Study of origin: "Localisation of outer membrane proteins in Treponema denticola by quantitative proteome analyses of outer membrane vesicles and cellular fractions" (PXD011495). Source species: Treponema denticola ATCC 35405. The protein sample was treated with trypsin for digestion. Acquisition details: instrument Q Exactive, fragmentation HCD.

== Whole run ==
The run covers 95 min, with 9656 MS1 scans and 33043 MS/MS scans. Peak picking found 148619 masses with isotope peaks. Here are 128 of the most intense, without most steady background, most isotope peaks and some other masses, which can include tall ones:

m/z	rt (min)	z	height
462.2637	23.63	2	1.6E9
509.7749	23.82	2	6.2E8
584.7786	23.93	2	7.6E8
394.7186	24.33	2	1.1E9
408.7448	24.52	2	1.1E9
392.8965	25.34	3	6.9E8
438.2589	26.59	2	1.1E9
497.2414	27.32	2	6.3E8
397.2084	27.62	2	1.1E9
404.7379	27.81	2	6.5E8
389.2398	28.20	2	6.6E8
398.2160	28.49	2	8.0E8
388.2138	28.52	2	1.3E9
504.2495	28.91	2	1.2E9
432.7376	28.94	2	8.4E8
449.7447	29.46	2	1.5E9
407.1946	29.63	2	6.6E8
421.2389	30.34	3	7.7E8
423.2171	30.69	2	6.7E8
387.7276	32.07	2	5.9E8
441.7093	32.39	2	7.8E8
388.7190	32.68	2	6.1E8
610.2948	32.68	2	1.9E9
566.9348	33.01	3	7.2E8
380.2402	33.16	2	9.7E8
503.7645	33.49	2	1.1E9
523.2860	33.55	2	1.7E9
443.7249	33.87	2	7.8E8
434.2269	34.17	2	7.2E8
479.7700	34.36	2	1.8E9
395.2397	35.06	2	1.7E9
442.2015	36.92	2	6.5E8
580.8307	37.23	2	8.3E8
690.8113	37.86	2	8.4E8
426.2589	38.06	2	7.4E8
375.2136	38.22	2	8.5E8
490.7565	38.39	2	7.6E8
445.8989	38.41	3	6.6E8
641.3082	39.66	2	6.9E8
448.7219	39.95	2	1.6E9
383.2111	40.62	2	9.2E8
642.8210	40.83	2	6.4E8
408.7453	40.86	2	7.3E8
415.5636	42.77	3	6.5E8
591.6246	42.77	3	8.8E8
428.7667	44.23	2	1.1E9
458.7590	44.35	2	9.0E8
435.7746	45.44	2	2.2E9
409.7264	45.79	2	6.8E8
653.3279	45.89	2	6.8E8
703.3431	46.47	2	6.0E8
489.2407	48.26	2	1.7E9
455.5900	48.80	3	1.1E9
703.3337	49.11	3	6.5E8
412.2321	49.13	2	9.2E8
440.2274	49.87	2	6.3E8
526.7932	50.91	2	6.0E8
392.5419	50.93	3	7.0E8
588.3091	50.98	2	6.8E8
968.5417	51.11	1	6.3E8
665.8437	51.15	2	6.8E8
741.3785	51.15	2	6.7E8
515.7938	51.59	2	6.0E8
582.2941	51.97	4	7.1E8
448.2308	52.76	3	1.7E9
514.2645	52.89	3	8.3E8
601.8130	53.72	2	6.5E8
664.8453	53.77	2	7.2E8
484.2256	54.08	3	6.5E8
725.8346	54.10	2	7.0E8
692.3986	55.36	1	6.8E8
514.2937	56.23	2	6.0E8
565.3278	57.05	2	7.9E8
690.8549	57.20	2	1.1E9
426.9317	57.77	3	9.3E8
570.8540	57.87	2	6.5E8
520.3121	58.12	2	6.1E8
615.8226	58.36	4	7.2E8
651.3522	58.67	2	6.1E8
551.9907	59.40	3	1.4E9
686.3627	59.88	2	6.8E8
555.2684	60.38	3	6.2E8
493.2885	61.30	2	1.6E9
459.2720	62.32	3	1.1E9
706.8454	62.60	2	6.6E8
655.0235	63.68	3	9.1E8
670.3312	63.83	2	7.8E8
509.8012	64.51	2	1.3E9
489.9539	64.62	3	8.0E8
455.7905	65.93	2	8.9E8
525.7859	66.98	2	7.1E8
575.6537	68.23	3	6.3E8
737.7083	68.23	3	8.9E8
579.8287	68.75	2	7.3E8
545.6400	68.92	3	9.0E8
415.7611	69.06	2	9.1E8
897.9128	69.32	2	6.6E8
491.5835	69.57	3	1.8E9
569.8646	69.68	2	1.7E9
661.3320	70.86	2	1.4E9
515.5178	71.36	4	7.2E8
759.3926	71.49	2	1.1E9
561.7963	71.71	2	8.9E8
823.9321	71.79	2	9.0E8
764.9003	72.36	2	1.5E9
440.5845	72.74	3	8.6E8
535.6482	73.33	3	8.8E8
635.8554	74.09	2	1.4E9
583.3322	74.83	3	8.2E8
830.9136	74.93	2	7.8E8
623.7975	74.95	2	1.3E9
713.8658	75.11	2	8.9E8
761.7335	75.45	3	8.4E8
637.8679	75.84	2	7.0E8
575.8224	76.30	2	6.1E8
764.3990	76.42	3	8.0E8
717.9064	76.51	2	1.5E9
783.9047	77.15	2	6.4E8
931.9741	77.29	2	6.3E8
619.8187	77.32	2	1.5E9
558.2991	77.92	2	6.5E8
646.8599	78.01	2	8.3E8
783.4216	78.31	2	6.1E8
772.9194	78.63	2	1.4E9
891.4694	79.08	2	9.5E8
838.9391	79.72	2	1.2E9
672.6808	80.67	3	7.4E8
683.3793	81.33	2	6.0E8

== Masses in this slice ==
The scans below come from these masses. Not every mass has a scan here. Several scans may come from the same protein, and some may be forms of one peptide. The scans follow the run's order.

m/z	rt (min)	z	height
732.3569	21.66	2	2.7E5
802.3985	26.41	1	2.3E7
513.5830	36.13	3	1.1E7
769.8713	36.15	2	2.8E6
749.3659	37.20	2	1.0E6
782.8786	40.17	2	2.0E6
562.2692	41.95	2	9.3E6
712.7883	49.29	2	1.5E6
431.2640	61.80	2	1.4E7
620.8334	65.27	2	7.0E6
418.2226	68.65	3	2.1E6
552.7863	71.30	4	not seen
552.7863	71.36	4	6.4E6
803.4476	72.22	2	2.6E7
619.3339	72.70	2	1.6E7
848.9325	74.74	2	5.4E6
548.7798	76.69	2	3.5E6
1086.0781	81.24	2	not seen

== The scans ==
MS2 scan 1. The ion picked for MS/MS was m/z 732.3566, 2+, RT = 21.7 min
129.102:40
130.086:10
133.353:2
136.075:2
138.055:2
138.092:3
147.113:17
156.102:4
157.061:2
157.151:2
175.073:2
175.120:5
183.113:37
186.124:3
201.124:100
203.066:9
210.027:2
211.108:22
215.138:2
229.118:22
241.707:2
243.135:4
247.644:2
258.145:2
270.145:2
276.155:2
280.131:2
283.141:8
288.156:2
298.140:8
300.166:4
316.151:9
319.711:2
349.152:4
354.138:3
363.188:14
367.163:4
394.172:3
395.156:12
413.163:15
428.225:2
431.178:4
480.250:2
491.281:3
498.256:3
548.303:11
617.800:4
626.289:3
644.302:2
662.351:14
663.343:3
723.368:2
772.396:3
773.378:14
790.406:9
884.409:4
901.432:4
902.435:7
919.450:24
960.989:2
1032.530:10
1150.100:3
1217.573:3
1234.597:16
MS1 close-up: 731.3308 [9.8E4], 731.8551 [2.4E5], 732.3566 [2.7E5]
Candidate: EVSDIEQNGKSEK at M+1
Match confidence: 0.99
From: M23/M37 peptidase domain protein (TDE_2189, Q73KM8)
Assignments: a2 201.124, y1-18 129.102, y8 919.450, b2-18 211.108, b2 229.118, y1 147.113, y11 1234.597, b4-18 413.163, y6 662.351, y7-17 773.378, y3 363.188, y5 548.303, y1-17 130.086, y9 1032.530, b3 316.151, y7 790.406, int SD 203.066, b3-18 298.140, y8-17 902.435, int IE 243.135, y8-18 901.432, int NGK 300.166, y11^2+ 617.800, b4 431.178, y7-18 772.396, int GK 186.124, y11-17 1217.573, y4 491.281, y2-18 258.145, int QNGK 428.225, y2 276.155, a3 288.156, int SD-28 175.073, int IE-28 215.138

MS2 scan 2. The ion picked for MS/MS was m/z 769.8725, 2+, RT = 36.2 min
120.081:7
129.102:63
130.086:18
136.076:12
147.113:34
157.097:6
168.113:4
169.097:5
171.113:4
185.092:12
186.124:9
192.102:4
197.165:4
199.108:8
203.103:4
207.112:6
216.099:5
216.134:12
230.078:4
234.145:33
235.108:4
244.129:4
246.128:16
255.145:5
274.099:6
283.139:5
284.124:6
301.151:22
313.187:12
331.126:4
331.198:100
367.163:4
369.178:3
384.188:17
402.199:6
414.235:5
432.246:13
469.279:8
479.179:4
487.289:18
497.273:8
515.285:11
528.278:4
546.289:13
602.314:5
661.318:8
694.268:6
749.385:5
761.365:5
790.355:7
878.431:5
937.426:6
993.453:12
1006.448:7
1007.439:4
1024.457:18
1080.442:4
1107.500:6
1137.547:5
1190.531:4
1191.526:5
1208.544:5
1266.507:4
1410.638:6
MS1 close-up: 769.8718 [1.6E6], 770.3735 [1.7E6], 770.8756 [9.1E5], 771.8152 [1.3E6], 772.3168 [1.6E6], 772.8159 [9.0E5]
Candidate: KGDTISFEDNTPSK
Match confidence: 0.99
From: Conserved domain protein (TDE_1862, Q73LK0)
Assignments: y3 331.198, y1-18 129.102, y1 147.113, y2 234.145, b3 301.151, y9 1024.457, a5 487.289, y1-17 130.086, b4-18 384.188, y5 546.289, y4 432.246, y3-18 313.187, int PS 185.092, b9 993.453, y2-18 216.134, b5 515.285, b2 186.124, b5-18 497.273, int TP 199.108, y6 661.318, y7 790.355, immonium F 120.081, y9-18 1006.448, b10 1107.500, int PS-28 157.097, y8 937.426, y13 1410.638, int SF-28 207.112, b4 402.199, b3-17 284.124, b3-18 283.139, prec-17^2+ 761.365, y4-18 414.235, b7 749.385, y10 1137.547, b11 1208.544, b11-17 1191.526, b2-17 169.097, b8 878.431, b6 602.314, int NT 216.099, int SFED 479.179, b11-18 1190.531, y5-18 528.278, b2-18 168.113, y9-17 1007.439, int SF 235.108, int DN 230.078, int DNT 331.126, int TP-28 171.113

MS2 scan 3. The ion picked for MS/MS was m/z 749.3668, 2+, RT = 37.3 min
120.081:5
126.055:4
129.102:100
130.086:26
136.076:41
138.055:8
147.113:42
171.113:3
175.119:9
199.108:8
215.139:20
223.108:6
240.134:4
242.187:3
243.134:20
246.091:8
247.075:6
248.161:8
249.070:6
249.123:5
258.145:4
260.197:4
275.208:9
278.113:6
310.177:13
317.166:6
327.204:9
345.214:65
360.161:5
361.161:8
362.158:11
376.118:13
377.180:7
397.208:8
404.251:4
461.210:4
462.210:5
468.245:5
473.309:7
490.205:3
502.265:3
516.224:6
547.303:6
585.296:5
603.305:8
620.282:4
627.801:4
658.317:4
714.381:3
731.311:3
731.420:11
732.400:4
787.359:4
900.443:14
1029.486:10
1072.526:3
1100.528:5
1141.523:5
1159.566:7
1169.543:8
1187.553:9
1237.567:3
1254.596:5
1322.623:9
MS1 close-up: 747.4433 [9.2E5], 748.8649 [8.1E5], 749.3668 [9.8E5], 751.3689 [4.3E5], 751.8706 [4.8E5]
Candidate: IEISDRADEASYK at M+1
Match confidence: 0.99
From: Conserved domain protein (TDE_1862, Q73LK0)
Assignments: y1-18 129.102, y1 147.113, immonium Y 136.076, y1-17 130.086, b2 243.134, a2 215.139, b8 900.443, y2 310.177, b9 1029.486, b11 1187.553, y3 397.208, b11-18 1169.543, a11 1159.566, y4 468.245, y10 1141.523, b10 1100.528, y11 1254.596, y11^2+ 627.801, a10 1072.526, b6 714.381, y11-17 1237.567

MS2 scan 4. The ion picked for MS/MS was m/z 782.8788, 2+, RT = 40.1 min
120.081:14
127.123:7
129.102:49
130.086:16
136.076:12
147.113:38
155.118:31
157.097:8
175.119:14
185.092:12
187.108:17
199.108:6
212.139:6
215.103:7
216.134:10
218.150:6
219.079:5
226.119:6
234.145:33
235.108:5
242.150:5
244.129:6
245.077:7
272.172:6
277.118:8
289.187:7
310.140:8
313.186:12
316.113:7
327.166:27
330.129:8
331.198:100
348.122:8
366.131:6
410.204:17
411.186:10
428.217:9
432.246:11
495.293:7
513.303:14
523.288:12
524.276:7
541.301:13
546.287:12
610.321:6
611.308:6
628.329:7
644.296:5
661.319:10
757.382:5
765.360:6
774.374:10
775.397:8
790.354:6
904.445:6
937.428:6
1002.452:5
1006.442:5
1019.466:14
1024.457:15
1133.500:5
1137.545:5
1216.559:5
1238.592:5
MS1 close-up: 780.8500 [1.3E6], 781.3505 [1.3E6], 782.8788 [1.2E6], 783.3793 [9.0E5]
Relative to scan 2, the neutral mass is about 26.01 Da heavier. The peaks in common include scan 2's y3, y4, y5, y6, y7, y8, y9 and y10. Moved by the same mass: that scan's b2 to 212.139, b3 to 327.166, b4 to 428.217, b5 to 541.301, b6 to 628.329.
Candidate: (+26.02)-KGDTISFEDNTPSK
Match confidence: 0.90
From: Conserved domain protein (TDE_1862, Q73LK0)
Assignments: y3 331.198, y1-18 129.102, y1 147.113, y2 234.145, b1 155.118, b3 327.166, b4-18 410.204, y1-17 130.086, y9 1024.457, b9 1019.466, a5 513.303, immonium F 120.081, b5 541.301, y5 546.287, int PS 185.092, b5-18 523.288, y3-18 313.186, y4 432.246, y2-18 216.134, prec-17^2+ 774.374, b4-17 411.186, y6 661.319, b4 428.217, int FE 277.118, b7 775.397, int PS-28 157.097, b3-17 310.140, a1 127.123, b5-17 524.276, b6 628.329, int ED 245.077, y8 937.428, b6-18 610.321, int TP 199.108, b8 904.445, b2 212.139, b6-17 611.308, y7 790.354, b7-18 757.382, b9-17 1002.452, b11-18 1216.559, y9-18 1006.442, b10 1133.500, y11 1238.592, y6-17 644.296, y10 1137.545, int SF 235.108

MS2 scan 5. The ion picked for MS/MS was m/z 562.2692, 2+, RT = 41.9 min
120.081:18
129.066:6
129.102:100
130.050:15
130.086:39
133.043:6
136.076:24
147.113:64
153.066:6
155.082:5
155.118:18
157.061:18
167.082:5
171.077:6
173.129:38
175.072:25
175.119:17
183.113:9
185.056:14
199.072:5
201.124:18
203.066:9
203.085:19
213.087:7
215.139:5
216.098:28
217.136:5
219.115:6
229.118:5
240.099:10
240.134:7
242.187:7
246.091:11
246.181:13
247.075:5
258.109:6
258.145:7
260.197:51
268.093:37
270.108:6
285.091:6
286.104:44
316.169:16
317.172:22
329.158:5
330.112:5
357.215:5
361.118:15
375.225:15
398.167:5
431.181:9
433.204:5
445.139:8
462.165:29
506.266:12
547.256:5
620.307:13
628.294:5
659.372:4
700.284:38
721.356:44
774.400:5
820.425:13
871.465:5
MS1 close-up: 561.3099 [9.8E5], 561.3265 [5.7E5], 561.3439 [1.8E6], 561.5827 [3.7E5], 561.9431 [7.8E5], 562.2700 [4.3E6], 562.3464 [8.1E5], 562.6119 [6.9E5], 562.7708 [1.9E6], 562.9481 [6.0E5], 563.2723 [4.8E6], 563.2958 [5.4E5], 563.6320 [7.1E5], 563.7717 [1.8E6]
Candidate: DSTVTNMDIK
Match confidence: 0.99
From: Conserved domain protein (TDE_1862, Q73LK0)
Assignments: y1-18 129.102, y1 147.113, y2 260.197, b3-18 286.104, y6 721.356, y1-17 130.086, int TNMD 462.165, a2 175.072, y3 375.225, int NMD 361.118, b2-18 185.056, y5 620.307, y7 820.425, y4 506.266, b2 203.066, y2-18 242.187, y3-18 357.215

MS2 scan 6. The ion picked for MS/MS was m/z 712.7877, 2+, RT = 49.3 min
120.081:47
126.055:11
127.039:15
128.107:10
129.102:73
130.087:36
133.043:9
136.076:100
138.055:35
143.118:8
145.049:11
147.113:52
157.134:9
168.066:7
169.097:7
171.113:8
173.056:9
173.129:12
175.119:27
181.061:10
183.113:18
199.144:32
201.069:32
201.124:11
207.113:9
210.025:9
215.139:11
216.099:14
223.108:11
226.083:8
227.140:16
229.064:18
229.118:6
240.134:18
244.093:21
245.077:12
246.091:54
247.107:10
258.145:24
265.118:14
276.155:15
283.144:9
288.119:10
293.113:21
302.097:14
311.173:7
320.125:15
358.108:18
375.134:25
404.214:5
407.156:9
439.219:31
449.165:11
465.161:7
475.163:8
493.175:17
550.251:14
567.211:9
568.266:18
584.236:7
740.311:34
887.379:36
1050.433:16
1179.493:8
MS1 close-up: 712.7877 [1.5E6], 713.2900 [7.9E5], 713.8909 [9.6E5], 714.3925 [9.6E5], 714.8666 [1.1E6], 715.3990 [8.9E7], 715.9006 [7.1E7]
Candidate: MNEYFGDEYEK
Match confidence: 0.99
From: Conserved domain protein (TDE_1862, Q73LK0)
Assignments: immonium Y 136.076, y1-18 129.102, b2 246.091, y1 147.113, immonium F 120.081, y7 887.379, y1-17 130.087, y6 740.311, y3 439.219, b3 375.134, y2-18 258.145, int NE 244.093, int EY 293.113, b2-17 229.064, y4 568.266, b3-17 358.108, y8 1050.433, int FGD 320.125, y2 276.155, y4-18 550.251, int GDE 302.097, int EY-28 265.118, int NE-28 216.099, int DE 245.077, int FGDE 449.165, int GD 173.056, int NEY 407.156, int NE-18 226.083, y9 1179.493, int GDEY 465.161

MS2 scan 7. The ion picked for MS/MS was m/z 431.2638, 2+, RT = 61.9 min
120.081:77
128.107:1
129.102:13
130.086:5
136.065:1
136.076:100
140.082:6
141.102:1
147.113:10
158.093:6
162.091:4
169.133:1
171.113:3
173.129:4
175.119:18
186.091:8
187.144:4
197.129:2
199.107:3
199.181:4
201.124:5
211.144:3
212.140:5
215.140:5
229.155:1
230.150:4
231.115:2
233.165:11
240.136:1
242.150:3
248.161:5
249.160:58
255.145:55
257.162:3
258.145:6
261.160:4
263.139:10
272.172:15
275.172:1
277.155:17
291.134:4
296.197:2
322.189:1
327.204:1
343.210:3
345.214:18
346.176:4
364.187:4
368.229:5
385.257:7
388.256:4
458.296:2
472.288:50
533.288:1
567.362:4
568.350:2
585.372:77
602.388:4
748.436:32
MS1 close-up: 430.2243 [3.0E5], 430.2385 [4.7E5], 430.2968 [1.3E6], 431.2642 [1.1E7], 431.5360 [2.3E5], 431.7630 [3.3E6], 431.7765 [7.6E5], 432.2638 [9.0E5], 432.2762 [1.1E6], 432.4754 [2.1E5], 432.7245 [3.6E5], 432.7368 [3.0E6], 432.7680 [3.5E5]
Candidate: IYISLPR
Match confidence: 0.99
From: Conserved domain protein (TDE_1862, Q73LK0)
Assignments: immonium Y 136.076, y5 585.372, a2 249.160, y2-17 255.145, y4 472.288, y6 748.436, y1 175.119, b2 277.155, y2 272.172, y3 385.257, y1-17 158.093, int IS 201.124, y3-17 368.229, int YIS-18 346.176, int YIS 364.187, y5-18 567.362, int IS-28 173.129, int LP 211.144, y5-17 568.350

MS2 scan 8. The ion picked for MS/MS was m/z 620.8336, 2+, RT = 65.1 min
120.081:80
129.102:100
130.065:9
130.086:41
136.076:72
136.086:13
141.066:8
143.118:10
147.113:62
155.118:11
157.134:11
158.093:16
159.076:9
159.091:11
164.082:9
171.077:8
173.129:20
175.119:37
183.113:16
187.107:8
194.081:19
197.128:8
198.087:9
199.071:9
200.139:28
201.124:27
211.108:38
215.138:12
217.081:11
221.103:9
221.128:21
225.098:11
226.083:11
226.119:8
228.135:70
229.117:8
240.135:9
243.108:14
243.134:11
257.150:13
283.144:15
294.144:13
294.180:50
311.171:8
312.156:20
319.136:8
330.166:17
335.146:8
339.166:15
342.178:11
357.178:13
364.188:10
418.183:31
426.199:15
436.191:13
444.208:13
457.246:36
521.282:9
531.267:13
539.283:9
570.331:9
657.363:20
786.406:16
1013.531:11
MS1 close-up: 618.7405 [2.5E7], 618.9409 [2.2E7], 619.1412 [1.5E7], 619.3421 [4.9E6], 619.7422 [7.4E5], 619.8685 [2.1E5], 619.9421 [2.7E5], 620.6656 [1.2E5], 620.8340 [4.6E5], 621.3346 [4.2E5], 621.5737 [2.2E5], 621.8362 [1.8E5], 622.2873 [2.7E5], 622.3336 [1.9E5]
Candidate: VQNLESLYFK
Match confidence: 0.99
From: M23/M37 peptidase domain protein (TDE_2189, Q73KM8)
Assignments: y1-18 129.102, immonium F 120.081, immonium Y 136.076, b2 228.135, y1 147.113, y2 294.180, y1-17 130.086, b2-17 211.108, y3 457.246, a2 200.139, int SL 201.124, y5 657.363, int SL-28 173.129, int LES-18 312.156, int LES 330.166, int SL-18 183.113, y6 786.406, int NLE-18 339.166, int QN 243.108, int NLE 357.178, int NLES 444.208, int LE-28 215.138, y8 1013.531, int LE 243.134, int ES 217.081, b3 342.178, int SLY 364.188, int ES-18 199.071, y4 570.331

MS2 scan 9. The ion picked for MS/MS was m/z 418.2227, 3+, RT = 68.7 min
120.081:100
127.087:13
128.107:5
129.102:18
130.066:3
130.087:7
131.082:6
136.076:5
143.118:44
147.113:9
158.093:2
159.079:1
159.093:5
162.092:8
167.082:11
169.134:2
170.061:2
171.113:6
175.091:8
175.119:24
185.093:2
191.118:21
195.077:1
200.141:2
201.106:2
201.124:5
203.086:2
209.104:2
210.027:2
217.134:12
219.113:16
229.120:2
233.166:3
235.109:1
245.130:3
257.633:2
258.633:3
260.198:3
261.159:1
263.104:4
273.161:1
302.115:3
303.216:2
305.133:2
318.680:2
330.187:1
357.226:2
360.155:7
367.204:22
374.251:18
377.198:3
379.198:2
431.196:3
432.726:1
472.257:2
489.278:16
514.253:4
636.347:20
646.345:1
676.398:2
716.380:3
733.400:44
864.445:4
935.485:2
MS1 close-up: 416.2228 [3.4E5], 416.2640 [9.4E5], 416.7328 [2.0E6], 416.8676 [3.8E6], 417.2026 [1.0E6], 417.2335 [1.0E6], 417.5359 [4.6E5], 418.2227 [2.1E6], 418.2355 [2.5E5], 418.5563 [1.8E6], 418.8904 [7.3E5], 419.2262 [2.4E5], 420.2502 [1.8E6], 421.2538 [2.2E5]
Candidate: GLFAMPFDAKR
Match confidence: 0.99
From: M23/M37 peptidase domain protein (TDE_2189, Q73KM8)
Assignments: immonium F 120.081, a2 143.118, y6 733.400, y1 175.119, y6^2+ 367.204, int FA-28 191.118, y5 636.347, y3 374.251, int FA 219.113, y4 489.278, int PF-28 217.134, int AM-28 175.091, int PFD 360.155, b2 171.113, int FD 263.104, y7 864.445, int LF-28 233.166, int PFDA 431.196, int PF 245.130, y6-17 716.380, y8 935.485, y3-17 357.226, y4-17 472.257, y1-17 158.093, y5^2+ 318.680, int AK 200.141, y2 303.216, int AM 203.086, int LF 261.159, int FD-28 235.109, y7^2+ 432.726

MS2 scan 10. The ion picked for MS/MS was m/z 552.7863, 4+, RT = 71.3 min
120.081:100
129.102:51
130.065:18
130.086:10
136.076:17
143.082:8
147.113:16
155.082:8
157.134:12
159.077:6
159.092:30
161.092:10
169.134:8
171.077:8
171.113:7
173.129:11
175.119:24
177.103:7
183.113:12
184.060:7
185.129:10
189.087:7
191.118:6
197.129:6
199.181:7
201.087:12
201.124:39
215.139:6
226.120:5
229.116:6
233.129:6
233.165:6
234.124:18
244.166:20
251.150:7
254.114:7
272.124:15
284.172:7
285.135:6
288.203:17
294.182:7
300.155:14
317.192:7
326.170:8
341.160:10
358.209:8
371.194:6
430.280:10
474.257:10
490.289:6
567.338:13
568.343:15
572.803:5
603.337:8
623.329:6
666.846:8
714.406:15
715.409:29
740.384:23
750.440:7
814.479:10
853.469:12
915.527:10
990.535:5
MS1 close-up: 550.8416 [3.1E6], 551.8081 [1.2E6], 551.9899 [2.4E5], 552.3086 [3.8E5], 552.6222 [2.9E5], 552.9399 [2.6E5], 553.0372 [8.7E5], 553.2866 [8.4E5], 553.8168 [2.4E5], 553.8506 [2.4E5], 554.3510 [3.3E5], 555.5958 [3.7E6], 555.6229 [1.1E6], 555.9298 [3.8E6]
Candidate: IADIGTTGFSTGPHLHWELR
Match confidence: 0.99
From: M23/M37 peptidase domain protein (TDE_2189, Q73KM8)
Assignments: immonium F 120.081, immonium W 159.092, y1 175.119, y5 740.384, y2 288.203, b3 300.155, a2 157.134, y6 853.469, b2 185.129, y11^2+ 666.846, y10^2+ 623.329, y9^2+ 572.803, y7 990.535

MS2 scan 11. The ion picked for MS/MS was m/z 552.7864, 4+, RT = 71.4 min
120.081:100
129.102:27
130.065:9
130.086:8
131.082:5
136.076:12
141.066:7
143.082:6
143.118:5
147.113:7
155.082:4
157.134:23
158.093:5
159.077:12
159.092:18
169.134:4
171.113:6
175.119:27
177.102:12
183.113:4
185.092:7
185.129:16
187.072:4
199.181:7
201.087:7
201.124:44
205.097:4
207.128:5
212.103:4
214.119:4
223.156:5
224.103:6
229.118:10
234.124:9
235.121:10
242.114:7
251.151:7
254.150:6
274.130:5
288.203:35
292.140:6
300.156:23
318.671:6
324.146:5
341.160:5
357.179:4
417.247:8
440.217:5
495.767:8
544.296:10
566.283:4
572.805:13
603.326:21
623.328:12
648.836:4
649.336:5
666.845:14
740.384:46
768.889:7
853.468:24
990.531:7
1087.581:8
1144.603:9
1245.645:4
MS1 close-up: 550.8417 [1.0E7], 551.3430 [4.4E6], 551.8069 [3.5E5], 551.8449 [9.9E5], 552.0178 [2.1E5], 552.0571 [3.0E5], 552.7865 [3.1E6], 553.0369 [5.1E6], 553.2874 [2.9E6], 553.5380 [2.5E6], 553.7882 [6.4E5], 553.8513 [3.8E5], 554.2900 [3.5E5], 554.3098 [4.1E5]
The same precursor as scan 10 and at about the same time. Recurring here: scan 10's y1, y2, y5, y6, y7, y9^2+, y10^2+ and y11^2+.
Candidate: IADIGTTGFSTGPHLHWELR
Match confidence: 0.99
From: M23/M37 peptidase domain protein (TDE_2189, Q73KM8)
Assignments: immonium F 120.081, y5 740.384, int DI-28 201.124, y2 288.203, y1 175.119, y6 853.468, b3 300.156, a2 157.134, y4 603.326, immonium W 159.092, b2 185.129, y11^2+ 666.845, y9^2+ 572.805, int GF-28 177.102, y10^2+ 623.328, int GT 159.077, int PH 235.121, int DI 229.118, y8^2+ 544.296, y9 1144.603, y3 417.247, y8 1087.581, y7^2+ 495.767, int GT-18 141.066, y7 990.531, y13^2+ 768.889, int HL 251.151, int GPH 292.140, int IG 171.113, int GT-28 131.082, y1-17 158.093, int IG-28 143.118, int HW 324.146, int HL-28 223.156, y10 1245.645, int GP 155.082, int GF 205.097, int ADIG 357.179, int AD 187.072

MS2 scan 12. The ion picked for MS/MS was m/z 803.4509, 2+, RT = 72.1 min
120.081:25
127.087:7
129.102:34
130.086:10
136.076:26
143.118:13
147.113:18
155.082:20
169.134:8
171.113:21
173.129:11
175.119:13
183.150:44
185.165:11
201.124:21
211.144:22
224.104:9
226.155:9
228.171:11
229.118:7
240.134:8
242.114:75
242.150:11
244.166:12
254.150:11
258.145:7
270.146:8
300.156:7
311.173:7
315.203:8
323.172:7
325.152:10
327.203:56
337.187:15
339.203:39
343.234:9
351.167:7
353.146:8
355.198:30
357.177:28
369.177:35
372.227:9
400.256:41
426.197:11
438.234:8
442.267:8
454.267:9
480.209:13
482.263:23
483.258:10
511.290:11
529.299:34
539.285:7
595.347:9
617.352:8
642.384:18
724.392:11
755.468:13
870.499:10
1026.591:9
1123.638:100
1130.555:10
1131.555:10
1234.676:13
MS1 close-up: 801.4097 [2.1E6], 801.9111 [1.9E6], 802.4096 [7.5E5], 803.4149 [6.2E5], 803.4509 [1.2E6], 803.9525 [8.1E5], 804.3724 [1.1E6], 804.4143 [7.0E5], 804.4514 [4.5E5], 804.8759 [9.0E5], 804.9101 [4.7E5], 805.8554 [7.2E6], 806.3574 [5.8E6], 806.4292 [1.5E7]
Candidate: unassigned

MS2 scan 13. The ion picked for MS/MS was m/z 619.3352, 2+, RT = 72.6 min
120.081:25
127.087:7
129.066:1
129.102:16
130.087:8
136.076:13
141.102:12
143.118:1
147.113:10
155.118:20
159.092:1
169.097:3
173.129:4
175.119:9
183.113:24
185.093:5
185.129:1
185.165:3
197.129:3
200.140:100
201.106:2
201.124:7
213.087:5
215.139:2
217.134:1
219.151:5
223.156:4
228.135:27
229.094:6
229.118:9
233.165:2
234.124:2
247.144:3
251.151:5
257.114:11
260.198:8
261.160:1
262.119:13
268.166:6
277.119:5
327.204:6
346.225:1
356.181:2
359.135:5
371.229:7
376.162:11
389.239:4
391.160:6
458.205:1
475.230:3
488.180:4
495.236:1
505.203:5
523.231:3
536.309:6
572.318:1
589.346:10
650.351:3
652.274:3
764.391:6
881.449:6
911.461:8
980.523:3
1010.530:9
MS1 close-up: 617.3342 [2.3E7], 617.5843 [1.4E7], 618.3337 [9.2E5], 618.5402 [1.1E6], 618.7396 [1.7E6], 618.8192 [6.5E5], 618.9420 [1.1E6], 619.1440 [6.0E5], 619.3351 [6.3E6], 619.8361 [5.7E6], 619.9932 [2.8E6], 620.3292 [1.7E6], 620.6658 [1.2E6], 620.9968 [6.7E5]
Candidate: NIVFNNFEIK
Match confidence: 0.99
From: Conserved domain protein (TDE_1862, Q73LK0)
Assignments: a2 200.140, b2 228.135, immonium F 120.081, y1-18 129.102, int FN 262.119, int FNN 376.162, y1 147.113, y8 1010.530, y2 260.198, y1-17 130.087, y7 911.461, y3-18 371.229, int NN 229.094, int NFE 391.160, y4 536.309, y6 764.391, b3 327.204, int NNFE 505.203, int VF-28 219.151, int FE 277.119, y3 389.239, int VF 247.144, int VFNN 475.230, int FNNF 523.231, y5 650.351, int FN-28 234.124

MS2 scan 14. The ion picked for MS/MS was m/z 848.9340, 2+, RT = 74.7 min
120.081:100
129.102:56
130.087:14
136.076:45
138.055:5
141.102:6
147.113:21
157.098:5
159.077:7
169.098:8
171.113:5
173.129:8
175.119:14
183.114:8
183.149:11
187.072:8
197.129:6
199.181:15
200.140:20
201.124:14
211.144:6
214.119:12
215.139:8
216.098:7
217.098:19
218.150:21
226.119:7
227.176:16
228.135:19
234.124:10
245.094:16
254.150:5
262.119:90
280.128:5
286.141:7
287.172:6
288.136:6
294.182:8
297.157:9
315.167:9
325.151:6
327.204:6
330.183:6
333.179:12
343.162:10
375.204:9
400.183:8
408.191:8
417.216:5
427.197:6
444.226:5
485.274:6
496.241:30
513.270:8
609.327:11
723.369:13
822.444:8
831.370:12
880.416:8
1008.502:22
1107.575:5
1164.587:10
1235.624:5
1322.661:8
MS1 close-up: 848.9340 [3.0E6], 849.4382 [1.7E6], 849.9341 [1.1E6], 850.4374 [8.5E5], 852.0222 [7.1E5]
Candidate: FNLSAGVGEVNIYDAK
Match confidence: 0.99
From: Conserved domain protein (TDE_1862, Q73LK0)
Assignments: immonium F 120.081, b2 262.119, y1-18 129.102, immonium Y 136.076, y4 496.241, y9 1008.502, y1 147.113, y2 218.150, y2-18 200.140, int NL 228.135, b2-17 245.094, y1-17 130.087, y2-17 201.124, y6 723.369, y3 333.179, int VN 214.119, y5 609.327, y11 1164.587, a2 234.124, int EVN 343.162, y3-18 315.167, b3 375.204, int GE 187.072, y13 1322.661, int GEVN 400.183, y7 822.444, int VGE 286.141, int SA 159.077, int SAG 216.098, int VNI 327.204, int EVN-18 325.151, y12 1235.624, y10 1107.575, b4-18 444.226, int GV 157.098

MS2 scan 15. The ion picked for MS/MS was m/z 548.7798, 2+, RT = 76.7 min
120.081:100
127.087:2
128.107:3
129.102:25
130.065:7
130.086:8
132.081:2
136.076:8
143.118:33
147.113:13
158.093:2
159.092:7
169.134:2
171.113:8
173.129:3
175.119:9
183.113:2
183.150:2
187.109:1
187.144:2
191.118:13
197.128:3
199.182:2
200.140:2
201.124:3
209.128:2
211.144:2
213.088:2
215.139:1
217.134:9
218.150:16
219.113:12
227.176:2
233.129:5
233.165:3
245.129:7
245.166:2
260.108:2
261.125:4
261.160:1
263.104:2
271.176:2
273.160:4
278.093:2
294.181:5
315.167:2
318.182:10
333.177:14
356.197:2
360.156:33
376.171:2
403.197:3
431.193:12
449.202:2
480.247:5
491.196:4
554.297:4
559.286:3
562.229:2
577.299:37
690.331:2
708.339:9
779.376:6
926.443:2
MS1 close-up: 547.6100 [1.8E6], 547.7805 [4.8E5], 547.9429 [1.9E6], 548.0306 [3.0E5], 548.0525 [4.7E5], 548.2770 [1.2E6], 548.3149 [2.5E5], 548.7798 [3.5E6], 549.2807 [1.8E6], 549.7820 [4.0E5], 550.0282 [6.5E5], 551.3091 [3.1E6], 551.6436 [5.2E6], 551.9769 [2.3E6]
Relative to scan 9, the neutral mass is about 156.10 Da lighter. Shared peaks include scan 9's b2. Shifted by that mass: scan 9's y2 to 147.113 (y1 here), y3 to 218.150 (y2 here), y4 to 333.177 (y3 here), y5 to 480.247 (y4 here), y6 to 577.299 (y5 here).
Candidate: GLFAMPFDAK
Match confidence: 0.99
From: M23/M37 peptidase domain protein (TDE_2189, Q73KM8)
Assignments: immonium F 120.081, y5 577.299, a2 143.118, int PFD 360.156, y1-18 129.102, y2 218.150, y3 333.177, y1 147.113, int FA-28 191.118, int PFDA 431.193, int FA 219.113, b3 318.182, int PF-28 217.134, y6 708.339, b2 171.113, y1-17 130.086, int PF 245.129, y7 779.376, y4 480.247, int MPFD 491.196, y5-18 559.286, y2-17 201.124, int LF-28 233.165, y2-18 200.140, y3-18 315.167, y8 926.443, y6-18 690.331, int MPF 376.171, int FD 263.104, int LF 261.160

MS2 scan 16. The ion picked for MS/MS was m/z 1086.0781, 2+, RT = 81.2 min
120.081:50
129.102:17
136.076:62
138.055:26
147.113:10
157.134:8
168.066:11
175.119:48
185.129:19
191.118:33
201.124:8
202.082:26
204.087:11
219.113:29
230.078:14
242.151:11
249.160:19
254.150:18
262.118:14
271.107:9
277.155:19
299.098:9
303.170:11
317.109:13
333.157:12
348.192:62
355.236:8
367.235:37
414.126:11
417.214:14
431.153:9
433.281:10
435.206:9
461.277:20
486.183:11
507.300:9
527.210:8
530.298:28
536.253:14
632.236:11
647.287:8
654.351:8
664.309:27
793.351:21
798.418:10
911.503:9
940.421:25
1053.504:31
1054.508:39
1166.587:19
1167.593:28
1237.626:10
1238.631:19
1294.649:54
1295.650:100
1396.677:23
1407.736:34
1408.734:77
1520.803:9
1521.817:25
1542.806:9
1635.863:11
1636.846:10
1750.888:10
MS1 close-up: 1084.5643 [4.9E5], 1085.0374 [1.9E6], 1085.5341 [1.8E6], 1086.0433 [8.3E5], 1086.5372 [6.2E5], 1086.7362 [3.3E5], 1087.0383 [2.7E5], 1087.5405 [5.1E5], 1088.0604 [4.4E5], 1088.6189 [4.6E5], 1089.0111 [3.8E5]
Candidate: ALYIISLPESGDLGSFFNVK at M+1
Match confidence: 0.90
From: M23/M37 peptidase domain protein (TDE_2189, Q73KM8)
Assignments: b3 348.192, immonium Y 136.076, immonium F 120.081, y13 1396.677, b4 461.277, b2 185.129, y1-18 129.102, int PESGD 486.183, a4 433.281, y7 798.418, y1 147.113, y8 911.503, a2 157.134

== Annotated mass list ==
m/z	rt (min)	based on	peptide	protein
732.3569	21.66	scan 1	EVSDIEQNGKSEK at M+1	M23/M37 peptidase domain protein (Q73KM8)
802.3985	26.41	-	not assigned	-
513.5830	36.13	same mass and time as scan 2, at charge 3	KGDTISFEDNTPSK	Conserved domain protein (Q73LK0)
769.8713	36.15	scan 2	KGDTISFEDNTPSK	Conserved domain protein (Q73LK0)
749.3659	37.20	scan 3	IEISDRADEASYK at M+1	Conserved domain protein (Q73LK0)
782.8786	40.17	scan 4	(+26.02)-KGDTISFEDNTPSK	Conserved domain protein (Q73LK0)
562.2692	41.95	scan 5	DSTVTNMDIK	Conserved domain protein (Q73LK0)
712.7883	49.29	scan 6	MNEYFGDEYEK	Conserved domain protein (Q73LK0)
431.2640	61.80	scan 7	IYISLPR	Conserved domain protein (Q73LK0)
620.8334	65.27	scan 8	VQNLESLYFK	M23/M37 peptidase domain protein (Q73KM8)
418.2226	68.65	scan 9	GLFAMPFDAKR	M23/M37 peptidase domain protein (Q73KM8)
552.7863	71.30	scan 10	IADIGTTGFSTGPHLHWELR	M23/M37 peptidase domain protein (Q73KM8)
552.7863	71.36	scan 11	IADIGTTGFSTGPHLHWELR	M23/M37 peptidase domain protein (Q73KM8)
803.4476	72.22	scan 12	not assigned	-
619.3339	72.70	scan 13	NIVFNNFEIK	Conserved domain protein (Q73LK0)
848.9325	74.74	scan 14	FNLSAGVGEVNIYDAK	Conserved domain protein (Q73LK0)
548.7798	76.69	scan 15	GLFAMPFDAK	M23/M37 peptidase domain protein (Q73KM8)
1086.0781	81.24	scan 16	ALYIISLPESGDLGSFFNVK at M+1	M23/M37 peptidase domain protein (Q73KM8)

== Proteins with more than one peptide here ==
- Scans 1, 8, 9, 10, 11, 15 and 16: 6 peptides of M23/M37 peptidase domain protein (TDE_2189, Q73KM8). These scans cover residues 26-58, 171-191 and 280-299 of its 316 residues.
- Scans 2, 3, 4, 5, 6, 7, 13 and 14: 7 peptides of Conserved domain protein (TDE_1862, Q73LK0). These scans cover residues 74-84, 107-119, 133-146, 162-178, 194-209 and 227-236 of its 323 residues.